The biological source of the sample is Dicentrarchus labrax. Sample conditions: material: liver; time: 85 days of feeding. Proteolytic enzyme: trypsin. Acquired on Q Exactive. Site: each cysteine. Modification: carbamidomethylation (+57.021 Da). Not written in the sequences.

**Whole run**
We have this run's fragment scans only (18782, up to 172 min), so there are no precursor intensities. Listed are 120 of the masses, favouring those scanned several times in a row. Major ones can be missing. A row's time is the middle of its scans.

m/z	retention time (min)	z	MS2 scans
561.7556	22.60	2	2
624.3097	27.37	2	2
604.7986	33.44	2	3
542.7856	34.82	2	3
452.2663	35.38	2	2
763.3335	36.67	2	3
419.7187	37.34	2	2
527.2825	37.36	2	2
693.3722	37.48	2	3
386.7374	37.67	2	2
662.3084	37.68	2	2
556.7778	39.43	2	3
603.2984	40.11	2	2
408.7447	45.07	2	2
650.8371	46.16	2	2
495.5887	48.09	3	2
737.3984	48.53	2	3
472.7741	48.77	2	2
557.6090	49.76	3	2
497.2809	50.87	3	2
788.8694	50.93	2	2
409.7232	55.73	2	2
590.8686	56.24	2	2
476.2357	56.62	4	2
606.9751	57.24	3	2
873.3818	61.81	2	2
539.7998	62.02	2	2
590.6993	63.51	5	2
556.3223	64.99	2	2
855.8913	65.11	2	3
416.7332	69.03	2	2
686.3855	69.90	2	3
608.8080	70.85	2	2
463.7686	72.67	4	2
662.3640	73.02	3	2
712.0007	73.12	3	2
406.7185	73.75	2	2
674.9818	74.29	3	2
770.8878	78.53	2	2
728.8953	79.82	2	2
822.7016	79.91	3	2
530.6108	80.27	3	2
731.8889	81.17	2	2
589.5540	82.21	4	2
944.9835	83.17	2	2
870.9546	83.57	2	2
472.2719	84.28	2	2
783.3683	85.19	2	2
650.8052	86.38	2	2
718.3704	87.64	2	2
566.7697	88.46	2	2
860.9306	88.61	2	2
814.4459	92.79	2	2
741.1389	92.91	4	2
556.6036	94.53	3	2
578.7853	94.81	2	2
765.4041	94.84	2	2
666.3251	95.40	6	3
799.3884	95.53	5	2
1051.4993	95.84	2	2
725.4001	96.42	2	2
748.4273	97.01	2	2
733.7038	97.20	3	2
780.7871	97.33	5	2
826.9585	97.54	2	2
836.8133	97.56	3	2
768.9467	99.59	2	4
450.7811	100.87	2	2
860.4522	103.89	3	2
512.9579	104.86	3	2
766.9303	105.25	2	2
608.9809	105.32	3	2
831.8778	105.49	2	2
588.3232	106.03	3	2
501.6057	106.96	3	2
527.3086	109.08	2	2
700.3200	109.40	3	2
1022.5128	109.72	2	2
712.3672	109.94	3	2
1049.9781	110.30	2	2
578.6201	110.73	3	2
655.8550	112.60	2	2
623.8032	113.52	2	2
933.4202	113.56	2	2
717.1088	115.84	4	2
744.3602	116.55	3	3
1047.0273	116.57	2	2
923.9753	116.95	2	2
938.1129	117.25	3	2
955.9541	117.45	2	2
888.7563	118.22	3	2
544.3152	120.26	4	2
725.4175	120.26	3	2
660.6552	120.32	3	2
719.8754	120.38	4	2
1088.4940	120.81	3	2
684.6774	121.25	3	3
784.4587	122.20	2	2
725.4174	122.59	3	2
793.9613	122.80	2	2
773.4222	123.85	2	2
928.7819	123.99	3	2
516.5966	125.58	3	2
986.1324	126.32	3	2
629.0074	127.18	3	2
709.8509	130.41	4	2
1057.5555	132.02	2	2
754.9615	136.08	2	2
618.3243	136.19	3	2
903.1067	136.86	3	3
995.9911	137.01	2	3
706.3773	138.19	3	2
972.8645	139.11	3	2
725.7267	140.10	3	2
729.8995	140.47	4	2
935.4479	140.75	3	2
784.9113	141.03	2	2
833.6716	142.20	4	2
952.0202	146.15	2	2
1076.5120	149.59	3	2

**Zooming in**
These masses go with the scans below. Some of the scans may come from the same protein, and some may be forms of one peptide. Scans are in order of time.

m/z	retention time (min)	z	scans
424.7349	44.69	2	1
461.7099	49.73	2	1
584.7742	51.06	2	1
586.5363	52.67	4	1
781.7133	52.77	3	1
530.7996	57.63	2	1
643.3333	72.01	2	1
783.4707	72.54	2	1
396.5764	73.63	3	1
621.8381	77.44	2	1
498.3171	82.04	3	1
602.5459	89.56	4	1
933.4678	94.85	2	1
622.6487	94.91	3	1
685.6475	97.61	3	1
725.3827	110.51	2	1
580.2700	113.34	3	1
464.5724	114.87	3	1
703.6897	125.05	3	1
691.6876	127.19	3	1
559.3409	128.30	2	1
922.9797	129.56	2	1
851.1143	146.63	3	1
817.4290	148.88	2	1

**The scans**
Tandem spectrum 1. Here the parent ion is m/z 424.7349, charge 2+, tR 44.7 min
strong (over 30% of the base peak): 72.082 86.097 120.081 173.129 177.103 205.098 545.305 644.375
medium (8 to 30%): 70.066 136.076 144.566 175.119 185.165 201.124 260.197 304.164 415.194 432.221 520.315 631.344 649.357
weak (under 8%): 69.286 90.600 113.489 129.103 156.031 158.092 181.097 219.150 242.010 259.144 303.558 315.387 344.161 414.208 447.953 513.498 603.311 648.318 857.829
Candidate sequences: {"GFVLQER": "99%"}
Source protein: Vitellogenin domain-containing protein (mttp, A0A8C4GF82)
Fragment assignments:
175.119 → y1
432.221 → y3
644.375 → y5
205.098 → b2
304.164 → b3
545.305 → b5
158.092 → y1-NH3
414.208 → y3-H2O
415.194 → y3-NH3
177.103 → a2
72.082 → imm(V)
86.097 → imm(L/I)
120.081 → imm(F)

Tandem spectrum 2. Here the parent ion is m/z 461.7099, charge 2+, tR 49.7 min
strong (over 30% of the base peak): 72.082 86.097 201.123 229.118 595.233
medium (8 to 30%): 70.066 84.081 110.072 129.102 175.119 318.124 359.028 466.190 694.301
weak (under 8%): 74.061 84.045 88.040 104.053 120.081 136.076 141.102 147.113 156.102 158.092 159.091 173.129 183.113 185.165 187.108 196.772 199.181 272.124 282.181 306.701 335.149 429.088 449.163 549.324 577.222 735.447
Candidate sequences: {"DLVEMCR": "99%"}
Source protein: Vacuolar protein sorting-associated protein 35 (vps35, A0A8P4KKY5)
Fragment assignments:
175.119 → y1
335.149 → y2
466.190 → y3
595.233 → y4
694.301 → y5
229.118 → b2
158.092 → y1-NH3
318.124 → y2-NH3
449.163 → y3-NH3
577.222 → y4-H2O
88.040 → a1
201.123 → a2
72.082 → imm(V)
84.045 → imm(E-H2O)
86.097 → imm(L/I)
104.053 → imm(M)

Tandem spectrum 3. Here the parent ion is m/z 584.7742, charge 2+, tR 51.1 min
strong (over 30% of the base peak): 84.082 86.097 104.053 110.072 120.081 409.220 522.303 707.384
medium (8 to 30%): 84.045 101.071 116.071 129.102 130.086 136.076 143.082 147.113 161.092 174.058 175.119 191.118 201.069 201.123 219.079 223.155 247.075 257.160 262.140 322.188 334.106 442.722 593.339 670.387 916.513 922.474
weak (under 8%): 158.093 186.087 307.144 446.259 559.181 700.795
Candidate sequences: {"MDSQNAISFR": "99%"}
Source protein: Influenza virus NS1A binding protein a (ivns1abpa, A0A8C4IV89)
Fragment assignments:
175.119 → y1
322.188 → y2
409.220 → y3
522.303 → y4
593.339 → y5
707.384 → y6
922.474 → y8
247.075 → b2
334.106 → b3
158.093 → y1-NH3
559.181 → b5-NH3
219.079 → a2
186.087 → int. NA
201.123 → int. IS
84.045 → imm(Q-NH3)
86.097 → imm(L/I)
101.071 → imm(Q)
104.053 → imm(M)
120.081 → imm(F)

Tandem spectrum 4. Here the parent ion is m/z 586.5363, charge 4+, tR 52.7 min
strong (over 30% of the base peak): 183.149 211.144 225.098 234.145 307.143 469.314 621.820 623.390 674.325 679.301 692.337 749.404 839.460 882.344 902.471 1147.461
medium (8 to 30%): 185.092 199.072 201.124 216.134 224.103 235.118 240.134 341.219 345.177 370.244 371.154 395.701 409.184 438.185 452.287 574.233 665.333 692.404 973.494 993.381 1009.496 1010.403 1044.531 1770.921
Candidate sequences: {"KQLVPGSEFPLHQENSNMCK": "99%"}
Source protein: Vitellogenin domain-containing protein (mttp, A0A8C4GF82)
Fragment assignments:
307.143 → y2
438.185 → y3
882.344 → y7
1010.403 → y8
1147.461 → y9
574.233 → y9^2
679.301 → y11^2
370.244 → b3
469.314 → b4
623.390 → b6
839.460 → b8
993.381 → y8-NH3
240.134 → b2-NH3
452.287 → b4-NH3
692.404 → b7-H2O
183.149 → int. PL-CO
211.144 → int. PL
341.219 → int. QLV
371.154 → int. PGSE

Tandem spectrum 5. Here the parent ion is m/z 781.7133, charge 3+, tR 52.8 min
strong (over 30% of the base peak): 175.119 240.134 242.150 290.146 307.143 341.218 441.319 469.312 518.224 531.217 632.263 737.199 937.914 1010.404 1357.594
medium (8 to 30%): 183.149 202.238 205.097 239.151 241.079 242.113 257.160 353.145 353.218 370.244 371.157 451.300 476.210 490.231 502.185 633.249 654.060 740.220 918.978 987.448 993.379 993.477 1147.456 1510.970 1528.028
Same neutral mass as scan 4, in a different charge state and at about the same time. Shared peaks include that scan's b3, b4, y2, y8 and y9.
Candidate sequences: {"KQLVPGSEFPLHQENSNMCK": "90%"}
Source protein: Vitellogenin domain-containing protein (mttp, A0A8C4GF82)
Fragment assignments:
307.143 → y2
1010.404 → y8
1147.456 → y9
1357.594 → y11
937.914 → y16^2
987.448 → y17^2
257.160 → b2
370.244 → b3
469.312 → b4
993.379 → y8-NH3
239.151 → b2-H2O
240.134 → b2-NH3
353.218 → b3-NH3
451.300 → b4-H2O
441.319 → a4
242.113 → int. PGS
242.150 → int. QL
341.218 → int. QLV
371.157 → int. PGSE
518.224 → int. PGSEF

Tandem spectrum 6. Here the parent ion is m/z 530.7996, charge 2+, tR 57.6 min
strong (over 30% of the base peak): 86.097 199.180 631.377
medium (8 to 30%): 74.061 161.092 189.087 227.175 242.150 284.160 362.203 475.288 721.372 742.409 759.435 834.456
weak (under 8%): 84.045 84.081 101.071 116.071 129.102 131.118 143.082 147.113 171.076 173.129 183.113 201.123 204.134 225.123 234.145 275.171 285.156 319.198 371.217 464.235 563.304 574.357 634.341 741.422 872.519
Candidate sequences: {"TSLQGVLSAGK": "90%"}
Source protein: DEP domain-containing protein (zgc:152951, A0A8C4DD34)
Fragment assignments:
147.113 → y1
204.134 → y2
275.171 → y3
362.203 → y4
475.288 → y5
574.357 → y6
631.377 → y7
759.435 → y8
872.519 → y9
189.087 → b2
129.102 → y1-H2O
741.422 → y8-H2O
742.409 → y8-NH3
371.217 → y8-H2O^2
171.076 → b2-H2O
284.160 → b3-H2O
74.061 → a1
161.092 → a2
173.129 → int. SL-CO
183.113 → int. SL-H2O
201.123 → int. SL
242.150 → int. LQ
285.156 → int. QGV
84.045 → imm(Q-NH3)
84.081 → imm(K-NH3)
86.097 → imm(L/I)
101.071 → imm(Q)

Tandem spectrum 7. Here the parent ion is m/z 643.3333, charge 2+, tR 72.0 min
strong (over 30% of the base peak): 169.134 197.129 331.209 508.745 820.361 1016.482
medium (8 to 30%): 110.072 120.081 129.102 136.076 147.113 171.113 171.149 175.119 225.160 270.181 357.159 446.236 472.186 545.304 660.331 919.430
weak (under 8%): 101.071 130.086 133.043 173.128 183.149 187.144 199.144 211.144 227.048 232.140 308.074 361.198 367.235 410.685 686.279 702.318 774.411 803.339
Candidate sequences: {"LGVPVCDVDVGR": "99%"}
Source protein: DEP domain-containing protein (zgc:152951, A0A8C4DD34)
Fragment assignments:
175.119 → y1
232.140 → y2
331.209 → y3
446.236 → y4
545.304 → y5
660.331 → y6
820.361 → y7
410.685 → y7^2
919.430 → y8
1016.482 → y9
508.745 → y9^2
171.113 → b2
270.181 → b3
367.235 → b4
803.339 → y7-NH3
169.134 → int. VP-CO
197.129 → int. VP
357.159 → int. PVC
472.186 → int. PVCD
686.279 → int. PVCDVD
133.043 → imm(C(cam))

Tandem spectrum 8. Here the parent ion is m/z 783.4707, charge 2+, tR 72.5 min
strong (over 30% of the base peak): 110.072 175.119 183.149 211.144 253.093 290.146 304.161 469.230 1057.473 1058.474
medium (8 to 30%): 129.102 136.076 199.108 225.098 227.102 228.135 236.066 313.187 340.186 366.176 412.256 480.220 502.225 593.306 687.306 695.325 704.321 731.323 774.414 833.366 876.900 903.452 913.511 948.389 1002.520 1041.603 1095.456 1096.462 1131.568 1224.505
Candidate sequences: {"AIQVIKPASILQER": "90%"}
Source protein: Eukaryotic translation initiation factor 3 subunit A (EIF3A, A0A8C4EDK6)
Fragment assignments:
175.119 → y1
304.161 → y2
913.511 → y8
1041.603 → y9
313.187 → b3
412.256 → b4
Further peaks fit a co-eluting peptide: DHINLPGFAGQHPLCGPNDER, 3+, precursor 782.04. Ions: b2 253.093, b3 366.176, b4 480.220, b5 593.306, y6 687.306, y9 1057.473

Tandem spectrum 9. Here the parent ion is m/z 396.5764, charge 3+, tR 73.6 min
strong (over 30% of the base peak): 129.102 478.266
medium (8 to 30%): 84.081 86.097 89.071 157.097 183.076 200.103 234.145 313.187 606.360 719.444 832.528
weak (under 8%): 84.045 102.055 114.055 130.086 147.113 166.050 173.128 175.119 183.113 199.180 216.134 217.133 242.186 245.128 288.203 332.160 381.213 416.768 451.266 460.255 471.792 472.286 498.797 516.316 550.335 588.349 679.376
Candidate sequences: {"GVAQLLKPFSK": "99%"}
Source protein: DEP domain-containing protein (zgc:152951, A0A8C4DD34)
Fragment assignments:
147.113 → y1
234.145 → y2
381.213 → y3
478.266 → y4
606.360 → y5
719.444 → y6
832.528 → y7
416.768 → y7^2
516.316 → y9^2
157.097 → b2
130.086 → y1-NH3
216.134 → y2-H2O
460.255 → y4-H2O
588.349 → y5-H2O
471.792 → y8-H2O^2
472.286 → y8-NH3^2
451.266 → b5-H2O
129.102 → a2
200.103 → int. AQ
217.133 → int. PF-CO
242.186 → int. LK
245.128 → int. PF
313.187 → int. AQL
332.160 → int. PFS
84.045 → imm(Q-NH3)
84.081 → imm(K-NH3)
86.097 → imm(L/I)

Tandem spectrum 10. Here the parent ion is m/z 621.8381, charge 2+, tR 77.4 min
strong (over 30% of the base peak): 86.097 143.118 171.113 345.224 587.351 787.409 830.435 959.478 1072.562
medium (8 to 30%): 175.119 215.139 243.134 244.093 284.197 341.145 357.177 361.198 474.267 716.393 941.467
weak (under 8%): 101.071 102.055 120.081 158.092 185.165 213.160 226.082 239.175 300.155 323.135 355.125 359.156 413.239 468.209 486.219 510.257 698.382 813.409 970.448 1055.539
Candidate sequences: {"AVLENELEGIR": "99%"}
Source protein: 2-amino-3-ketobutyrate coenzyme A ligase, mitochondrial (gcat, A0A8P4GJ67)
Fragment assignments:
175.119 → y1
345.224 → y3
474.267 → y4
587.351 → y5
716.393 → y6
830.435 → y7
959.478 → y8
1072.562 → y9
171.113 → b2
284.197 → b3
413.239 → b4
158.092 → y1-NH3
698.382 → y6-H2O
813.409 → y7-NH3
941.467 → y8-H2O
1055.539 → y9-NH3
510.257 → b5-NH3
143.118 → a2
185.165 → int. VL-CO
213.160 → int. VL
215.139 → int. LE-CO
226.082 → int. EN-H2O
243.134 → int. LE
244.093 → int. EN
300.155 → int. LEG
357.177 → int. LEN
486.219 → int. LENE
86.097 → imm(L/I)
102.055 → imm(E)

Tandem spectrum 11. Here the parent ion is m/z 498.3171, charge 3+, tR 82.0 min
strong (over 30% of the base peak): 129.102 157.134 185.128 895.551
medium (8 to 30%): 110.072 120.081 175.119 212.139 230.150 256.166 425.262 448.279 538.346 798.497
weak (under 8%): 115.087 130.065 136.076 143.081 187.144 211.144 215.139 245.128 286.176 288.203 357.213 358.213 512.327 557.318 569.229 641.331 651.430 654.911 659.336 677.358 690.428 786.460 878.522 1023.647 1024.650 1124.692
Candidate sequences: {"LAALTKPFLLHLR": "99%"}
Source protein: Vitellogenin domain-containing protein (mttp, A0A8C4GF82)
Fragment assignments:
175.119 → y1
288.203 → y2
425.262 → y3
538.346 → y4
651.430 → y5
798.497 → y6
895.551 → y7
448.279 → y7^2
1023.647 → y8
512.327 → y8^2
1124.692 → y9
654.911 → y11^2
690.428 → y12^2
185.128 → b2
256.166 → b3
878.522 → y7-NH3
157.134 → a2
115.087 → int. AA-CO
143.081 → int. AA
187.144 → int. LT-CO
212.139 → int. TK-H2O
215.139 → int. LT
230.150 → int. TK
245.128 → int. PF
286.176 → int. ALT
357.213 → int. AALT
358.213 → int. PFL
110.072 → imm(H)
120.081 → imm(F)
1024.650 → y8 13C

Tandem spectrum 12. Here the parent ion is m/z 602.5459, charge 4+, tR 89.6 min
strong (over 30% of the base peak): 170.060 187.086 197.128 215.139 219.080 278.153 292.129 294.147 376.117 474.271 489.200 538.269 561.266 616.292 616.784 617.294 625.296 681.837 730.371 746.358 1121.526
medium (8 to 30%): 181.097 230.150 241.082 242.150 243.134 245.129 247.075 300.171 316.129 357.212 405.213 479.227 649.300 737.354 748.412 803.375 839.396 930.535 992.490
Candidate sequences: {"IKDMELWELQEEDRISNMK": "99%"}
Source protein: Eukaryotic translation initiation factor 3 subunit A (EIF3A, A0A8C4EDK6)
Fragment assignments:
278.153 → y2
479.227 → y4
748.412 → y6
992.490 → y8
1121.526 → y9
561.266 → y9^2
625.296 → y10^2
681.837 → y11^2
746.358 → y12^2
839.396 → y13^2
357.212 → b3
617.294 → b5
730.371 → b6
616.292 → y10-H2O^2
616.784 → y10-NH3^2
737.354 → y12-H2O^2
215.139 → int. EL-CO
219.080 → int. DM-CO
242.150 → int. LQ
243.134 → int. EL
247.075 → int. DM
300.171 → int. LW
316.129 → int. WE
376.117 → int. DME
489.200 → int. DMEL

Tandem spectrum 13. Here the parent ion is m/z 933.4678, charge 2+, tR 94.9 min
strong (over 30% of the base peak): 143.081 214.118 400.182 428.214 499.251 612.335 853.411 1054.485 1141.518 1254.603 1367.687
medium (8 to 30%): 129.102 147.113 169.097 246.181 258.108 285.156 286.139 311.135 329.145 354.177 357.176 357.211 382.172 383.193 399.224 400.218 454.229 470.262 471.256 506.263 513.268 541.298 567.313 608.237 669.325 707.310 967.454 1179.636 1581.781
Candidate sequences: {"AAAADVILSSNPSYMEVK": "99%"}
Source protein: Vitellogenin domain-containing protein (mttp, A0A8C4GF82)
Fragment assignments:
147.113 → y1
246.181 → y2
506.263 → y4
669.325 → y5
853.411 → y7
967.454 → y8
1054.485 → y9
1141.518 → y10
1254.603 → y11
1367.687 → y12
1581.781 → y14
143.081 → b2
214.118 → b3
285.156 → b4
400.182 → b5
499.251 → b6
612.335 → b7
129.102 → y1-H2O
357.211 → y3-H2O
382.172 → b5-H2O
471.256 → a6
258.108 → int. AAD
286.139 → int. ADV
329.145 → int. AAAD
357.176 → int. AADV
399.224 → int. ADVI
608.237 → int. PSYME
707.310 → int. PSYMEV

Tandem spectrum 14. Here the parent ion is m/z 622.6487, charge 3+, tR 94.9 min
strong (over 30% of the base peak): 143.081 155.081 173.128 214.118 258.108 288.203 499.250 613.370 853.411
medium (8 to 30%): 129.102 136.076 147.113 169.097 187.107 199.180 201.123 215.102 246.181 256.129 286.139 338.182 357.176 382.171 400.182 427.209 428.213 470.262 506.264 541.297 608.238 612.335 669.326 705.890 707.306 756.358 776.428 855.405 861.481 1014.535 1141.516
Same neutral mass as scan 13, in a different charge state and at about the same time. Recurring here: scan 13's b6, b7, y1, y2, y4, y5, y7 and y10.
Candidate sequences: {"AAAADVILSSNPSYMEVK": "99%"}
Source protein: Vitellogenin domain-containing protein (mttp, A0A8C4GF82)
Fragment assignments:
147.113 → y1
246.181 → y2
506.264 → y4
669.326 → y5
756.358 → y6
853.411 → y7
427.209 → y7^2
1141.516 → y10
143.081 → b2
214.118 → b3
400.182 → b5
499.250 → b6
612.335 → b7
129.102 → y1-H2O
382.171 → b5-H2O
173.128 → int. LS-CO
187.107 → int. DV-CO
201.123 → int. LS
215.102 → int. DV
258.108 → int. AAD
286.139 → int. ADV
357.176 → int. AADV
608.238 → int. PSYME
707.306 → int. PSYMEV
136.076 → imm(Y)

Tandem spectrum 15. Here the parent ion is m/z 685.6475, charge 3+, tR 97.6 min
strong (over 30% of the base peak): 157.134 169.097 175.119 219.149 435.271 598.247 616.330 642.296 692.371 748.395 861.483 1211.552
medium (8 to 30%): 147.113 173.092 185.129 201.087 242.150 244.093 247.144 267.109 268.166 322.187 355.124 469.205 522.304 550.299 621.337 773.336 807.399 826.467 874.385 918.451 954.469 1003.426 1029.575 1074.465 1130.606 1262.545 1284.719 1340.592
Candidate sequences: {"FVTTEHEPCFDAADFIR": "99%"}
Source protein: Glycine amidinotransferase (A0A8C4DNE3)
Fragment assignments:
175.119 → y1
435.271 → y3
550.299 → y4
621.337 → y5
692.371 → y6
807.399 → y7
954.469 → y8
1211.552 → y10
1340.592 → y11
247.144 → b2
219.149 → a2
469.205 → int. TTEH

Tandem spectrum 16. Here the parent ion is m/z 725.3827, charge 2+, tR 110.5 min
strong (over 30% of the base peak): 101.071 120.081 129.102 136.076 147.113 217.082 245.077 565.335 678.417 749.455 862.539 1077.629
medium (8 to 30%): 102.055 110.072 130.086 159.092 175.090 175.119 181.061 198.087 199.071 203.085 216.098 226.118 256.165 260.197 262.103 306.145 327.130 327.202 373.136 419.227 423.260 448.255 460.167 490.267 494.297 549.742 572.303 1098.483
Candidate sequences: {"DEQSQLAIAAYLK": "99%"}
Source protein: Eukaryotic translation initiation factor 3 subunit A (EIF3A, A0A8C4EDK6)
Fragment assignments:
147.113 → y1
260.197 → y2
423.260 → y3
494.297 → y4
565.335 → y5
678.417 → y6
749.455 → y7
862.539 → y8
1077.629 → y10
245.077 → b2
373.136 → b3
460.167 → b4
129.102 → y1-H2O
130.086 → y1-NH3
217.082 → a2
198.087 → int. QS-H2O
216.098 → int. QS
256.165 → int. AIA
306.145 → int. AAY
327.202 → int. AIAA
419.227 → int. IAAY
101.071 → imm(Q)
102.055 → imm(E)
136.076 → imm(Y)

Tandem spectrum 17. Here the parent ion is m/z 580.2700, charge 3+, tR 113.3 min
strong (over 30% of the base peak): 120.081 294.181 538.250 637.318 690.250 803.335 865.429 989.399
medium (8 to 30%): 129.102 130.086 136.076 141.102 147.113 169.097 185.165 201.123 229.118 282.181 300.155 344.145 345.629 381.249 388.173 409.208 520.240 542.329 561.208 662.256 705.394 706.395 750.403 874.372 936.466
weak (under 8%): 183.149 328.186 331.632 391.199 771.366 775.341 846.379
Candidate sequences: {"CERDELADLVEDFK": "99%"}
Source protein: DEP domain-containing protein (zgc:152951, A0A8C4DD34)
Fragment assignments:
147.113 → y1
294.181 → y2
409.208 → y3
538.250 → y4
637.318 → y5
750.403 → y6
865.429 → y7
936.466 → y8
561.208 → b4
690.250 → b5
345.629 → b5^2
803.335 → b6
874.372 → b7
989.399 → b8
129.102 → y1-H2O
130.086 → y1-NH3
391.199 → y3-H2O
520.240 → y4-H2O
662.256 → a5
775.341 → a6
846.379 → a7
201.123 → int. DL-CO
229.118 → int. DL
300.155 → int. LAD
328.186 → int. DLV
344.145 → int. VED
120.081 → imm(F)

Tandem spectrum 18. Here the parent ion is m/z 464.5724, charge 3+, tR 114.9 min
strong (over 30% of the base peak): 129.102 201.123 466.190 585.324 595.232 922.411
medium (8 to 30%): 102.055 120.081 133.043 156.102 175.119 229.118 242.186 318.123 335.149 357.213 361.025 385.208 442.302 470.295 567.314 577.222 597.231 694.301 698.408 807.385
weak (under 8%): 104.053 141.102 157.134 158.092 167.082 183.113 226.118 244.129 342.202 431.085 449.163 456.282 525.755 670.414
Against scan 2, the neutral mass is about 469.29 Da heavier. Recurring here: scan 2's b2, y1, y2, y3, y4 and y5.
Candidate sequences: {"DILKDLVEMCR": "99%"}
Source protein: Vacuolar protein sorting-associated protein 35 (vps35, A0A8P4KKY5)
Fragment assignments:
175.119 → y1
335.149 → y2
466.190 → y3
595.232 → y4
694.301 → y5
807.385 → y6
922.411 → y7
525.755 → y8^2
229.118 → b2
342.202 → b3
470.295 → b4
585.324 → b5
698.408 → b6
158.092 → y1-NH3
318.123 → y2-NH3
449.163 → y3-NH3
577.222 → y4-H2O
567.314 → b5-H2O
201.123 → a2
442.302 → a4
670.414 → a6
242.186 → int. LK
244.129 → int. KD
357.213 → int. LKD
456.282 → int. KDLV
102.055 → imm(E)
104.053 → imm(M)
133.043 → imm(C(cam))

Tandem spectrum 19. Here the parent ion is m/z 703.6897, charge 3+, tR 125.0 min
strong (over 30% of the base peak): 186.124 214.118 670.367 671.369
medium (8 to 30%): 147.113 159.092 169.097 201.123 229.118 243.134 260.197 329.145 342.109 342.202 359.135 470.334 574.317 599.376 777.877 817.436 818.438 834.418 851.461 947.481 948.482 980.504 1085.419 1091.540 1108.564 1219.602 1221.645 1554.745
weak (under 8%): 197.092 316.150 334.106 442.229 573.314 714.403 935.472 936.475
Candidate sequences: {"NVDLLSDMLQEHDEPILK": "99%"}
Source protein: Nucleosome assembly protein 1-like 1 (nap1l1, A0A8C4DS60)
Fragment assignments:
147.113 → y1
260.197 → y2
470.334 → y4
599.376 → y5
714.403 → y6
851.461 → y7
980.504 → y8
1108.564 → y9
1221.645 → y10
1554.745 → y13
777.877 → y13^2
834.418 → y14^2
948.482 → y16^2
214.118 → b2
329.145 → b3
442.229 → b4
1091.540 → y9-NH3
197.092 → b2-NH3
186.124 → a2
201.123 → int. LS
229.118 → int. DL
316.150 → int. LSD
334.106 → int. SDM
342.202 → int. DLL
Further peaks fit a co-eluting peptide: WGDVEFPPPFGR, 2+, precursor 702.34. Ions: b3 359.135, y5 573.314, y6 670.367, y7 817.436

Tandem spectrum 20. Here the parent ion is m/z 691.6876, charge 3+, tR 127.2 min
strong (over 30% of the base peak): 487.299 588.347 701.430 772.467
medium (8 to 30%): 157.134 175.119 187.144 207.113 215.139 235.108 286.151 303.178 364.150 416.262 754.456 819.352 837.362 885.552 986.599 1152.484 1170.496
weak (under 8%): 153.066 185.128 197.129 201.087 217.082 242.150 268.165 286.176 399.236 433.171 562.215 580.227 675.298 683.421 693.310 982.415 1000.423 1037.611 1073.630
Candidate sequences: {"YAESELGSYSTIALTALQR": "99%"}
Source protein: Vitellogenin domain-containing protein (mttp, A0A8C4GF82)
Fragment assignments:
175.119 → y1
303.178 → y2
416.262 → y3
487.299 → y4
588.347 → y5
701.430 → y6
772.467 → y7
885.552 → y8
986.599 → y9
1073.630 → y10
235.108 → b2
364.150 → b3
580.227 → b5
693.310 → b6
837.362 → b8
1000.423 → b9
286.151 → y2-NH3
399.236 → y3-NH3
683.421 → y6-H2O
754.456 → y7-H2O
433.171 → b4-H2O
562.215 → b5-H2O
675.298 → b6-H2O
819.352 → b8-H2O
982.415 → b9-H2O
1170.496 → b11-H2O
207.113 → a2
157.134 → int. IA-CO
185.128 → int. IA
187.144 → int. TI-CO
197.129 → int. TI-H2O
201.087 → int. AE
215.139 → int. TI
217.082 → int. ES
242.150 → int. LQ
268.165 → int. TIA-H2O
286.176 → int. TIA

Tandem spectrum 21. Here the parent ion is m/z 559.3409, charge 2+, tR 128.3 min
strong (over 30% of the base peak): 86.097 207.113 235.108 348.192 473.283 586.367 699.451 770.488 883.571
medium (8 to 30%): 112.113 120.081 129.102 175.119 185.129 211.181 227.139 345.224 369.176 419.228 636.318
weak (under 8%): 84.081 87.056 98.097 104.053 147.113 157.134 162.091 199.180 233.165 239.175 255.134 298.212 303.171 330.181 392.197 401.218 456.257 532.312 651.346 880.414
Candidate sequences: {"SFLALIQGIR": "99%"}
Source protein: Vitellogenin domain-containing protein (mttp, A0A8C4GF82)
Fragment assignments:
175.119 → y1
345.224 → y3
473.283 → y4
586.367 → y5
699.451 → y6
770.488 → y7
883.571 → y8
235.108 → b2
348.192 → b3
419.228 → b4
532.312 → b5
456.257 → y4-NH3
330.181 → b3-H2O
401.218 → b4-H2O
207.113 → a2
157.134 → int. LA-CO
185.129 → int. LA
298.212 → int. LAL
86.097 → imm(L/I)
120.081 → imm(F)

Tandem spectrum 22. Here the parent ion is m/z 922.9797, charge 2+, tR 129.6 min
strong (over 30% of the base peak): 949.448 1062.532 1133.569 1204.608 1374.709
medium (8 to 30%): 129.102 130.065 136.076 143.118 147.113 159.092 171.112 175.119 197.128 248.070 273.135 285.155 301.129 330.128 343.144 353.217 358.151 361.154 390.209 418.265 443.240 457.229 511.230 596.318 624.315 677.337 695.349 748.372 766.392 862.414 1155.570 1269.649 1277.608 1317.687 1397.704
Candidate sequences: {"GLNWGIAAISNATWSGAR": "90%"}
Source protein: Sulfite oxidase (suox, A0A8C4EDH6)
Fragment assignments:
175.119 → y1
390.209 → y4
677.337 → y6
748.372 → y7
862.414 → y8
949.448 → y9
1062.532 → y10
1133.569 → y11
1204.608 → y12
1317.687 → y13
1374.709 → y14
171.112 → b2
285.155 → b3
1269.649 → b13
511.230 → b5-NH3
624.315 → b6-NH3
695.349 → b7-NH3
766.392 → b8-NH3
143.118 → a2
273.135 → int. NW-CO
301.129 → int. NW
358.151 → int. NWG
159.092 → imm(W)

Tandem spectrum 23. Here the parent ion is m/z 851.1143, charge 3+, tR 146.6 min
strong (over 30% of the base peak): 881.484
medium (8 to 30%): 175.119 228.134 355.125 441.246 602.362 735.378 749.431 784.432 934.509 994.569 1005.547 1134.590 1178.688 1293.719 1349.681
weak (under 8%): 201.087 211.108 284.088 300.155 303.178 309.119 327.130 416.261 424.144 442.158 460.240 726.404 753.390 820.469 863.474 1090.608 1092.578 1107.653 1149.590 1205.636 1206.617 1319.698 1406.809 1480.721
Candidate sequences: no peptide assigned

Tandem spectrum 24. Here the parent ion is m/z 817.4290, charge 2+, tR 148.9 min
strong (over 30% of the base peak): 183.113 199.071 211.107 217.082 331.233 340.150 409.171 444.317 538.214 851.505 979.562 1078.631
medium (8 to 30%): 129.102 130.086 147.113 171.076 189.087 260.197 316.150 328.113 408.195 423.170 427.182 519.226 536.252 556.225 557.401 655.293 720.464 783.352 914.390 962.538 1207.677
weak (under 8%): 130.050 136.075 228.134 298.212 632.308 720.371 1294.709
Candidate sequences: {"(-17.03)-QVESEVQMYLLALK": "99%"}
Source protein: Vitellogenin domain-containing protein (mttp, A0A8C4GF82)
Fragment assignments:
147.113 → y1
260.197 → y2
331.233 → y3
444.317 → y4
557.401 → y5
720.464 → y6
851.505 → y7
979.562 → y8
1078.631 → y9
1207.677 → y10
1294.709 → y11
211.107 → b2
340.150 → b3
427.182 → b4
556.225 → b5
655.293 → b6
783.352 → b7
914.390 → b8
129.102 → y1-H2O
130.086 → y1-NH3
962.538 → y8-NH3
409.171 → b4-H2O
538.214 → b5-H2O
183.113 → a2
189.087 → int. ES-CO
199.071 → int. ES-H2O
217.082 → int. ES
228.134 → int. VQ
298.212 → int. LLA
316.150 → int. VES
408.195 → int. MYL
423.170 → int. QMY
536.252 → int. QMYL
136.075 → imm(Y)

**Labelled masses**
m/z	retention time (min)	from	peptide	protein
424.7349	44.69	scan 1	GFVLQER	mttp
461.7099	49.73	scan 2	DLVEMCR	vps35
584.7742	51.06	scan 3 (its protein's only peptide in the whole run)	MDSQNAISFR	ivns1abpa (rests on one peptide)
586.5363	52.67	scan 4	KQLVPGSEFPLHQENSNMCK	mttp
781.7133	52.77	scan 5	KQLVPGSEFPLHQENSNMCK	mttp
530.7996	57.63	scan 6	TSLQGVLSAGK	DEP domain-containing protein (A0A8C4DD34)
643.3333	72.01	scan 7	LGVPVCDVDVGR	DEP domain-containing protein (A0A8C4DD34)
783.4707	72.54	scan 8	AIQVIKPASILQER	EIF3A
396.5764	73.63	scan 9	GVAQLLKPFSK	DEP domain-containing protein (A0A8C4DD34)
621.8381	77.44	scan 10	AVLENELEGIR	gcat
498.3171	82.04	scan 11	LAALTKPFLLHLR	mttp
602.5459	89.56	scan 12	IKDMELWELQEEDRISNMK	EIF3A
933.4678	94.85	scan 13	AAAADVILSSNPSYMEVK	mttp
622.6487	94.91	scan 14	AAAADVILSSNPSYMEVK	mttp
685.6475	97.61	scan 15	FVTTEHEPCFDAADFIR	Glycine amidinotransferase (A0A8C4DNE3)
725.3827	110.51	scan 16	DEQSQLAIAAYLK	EIF3A
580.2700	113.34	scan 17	CERDELADLVEDFK	DEP domain-containing protein (A0A8C4DD34)
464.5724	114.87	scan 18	DILKDLVEMCR	vps35
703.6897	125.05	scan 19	NVDLLSDMLQEHDEPILK	nap1l1
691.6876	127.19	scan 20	YAESELGSYSTIALTALQR	mttp
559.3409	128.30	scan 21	SFLALIQGIR	mttp
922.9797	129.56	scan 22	GLNWGIAAISNATWSGAR	suox
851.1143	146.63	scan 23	unlabelled	-
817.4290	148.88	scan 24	(-17.03)-QVESEVQMYLLALK	mttp

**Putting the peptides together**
- Scans 1, 4, 5, 11, 13, 14, 20, 21 and 24: 7 peptides of Vitellogenin domain-containing protein (mttp, A0A8C4GF82). These scans cover residues 118-130, 330-339, 388-394, 467-480, 494-512, 543-560 and 862-881 of its 888 residues.
- Scans 2 and 18: 2 peptides of Vacuolar protein sorting-associated protein 35 (vps35, A0A8P4KKY5). These scans cover residues 128-138 of its 798 residues.
- Scans 6, 7, 9 and 17: 4 peptides of DEP domain-containing protein (zgc:152951, A0A8C4DD34). These scans cover residues 33-44, 124-137, 357-367 and 467-477 of its 493 residues.
- Scans 8, 12 and 16: 3 peptides of Eukaryotic translation initiation factor 3 subunit A (EIF3A, A0A8C4EDK6). These scans cover residues 533-559 and 719-737 of its 1242 residues.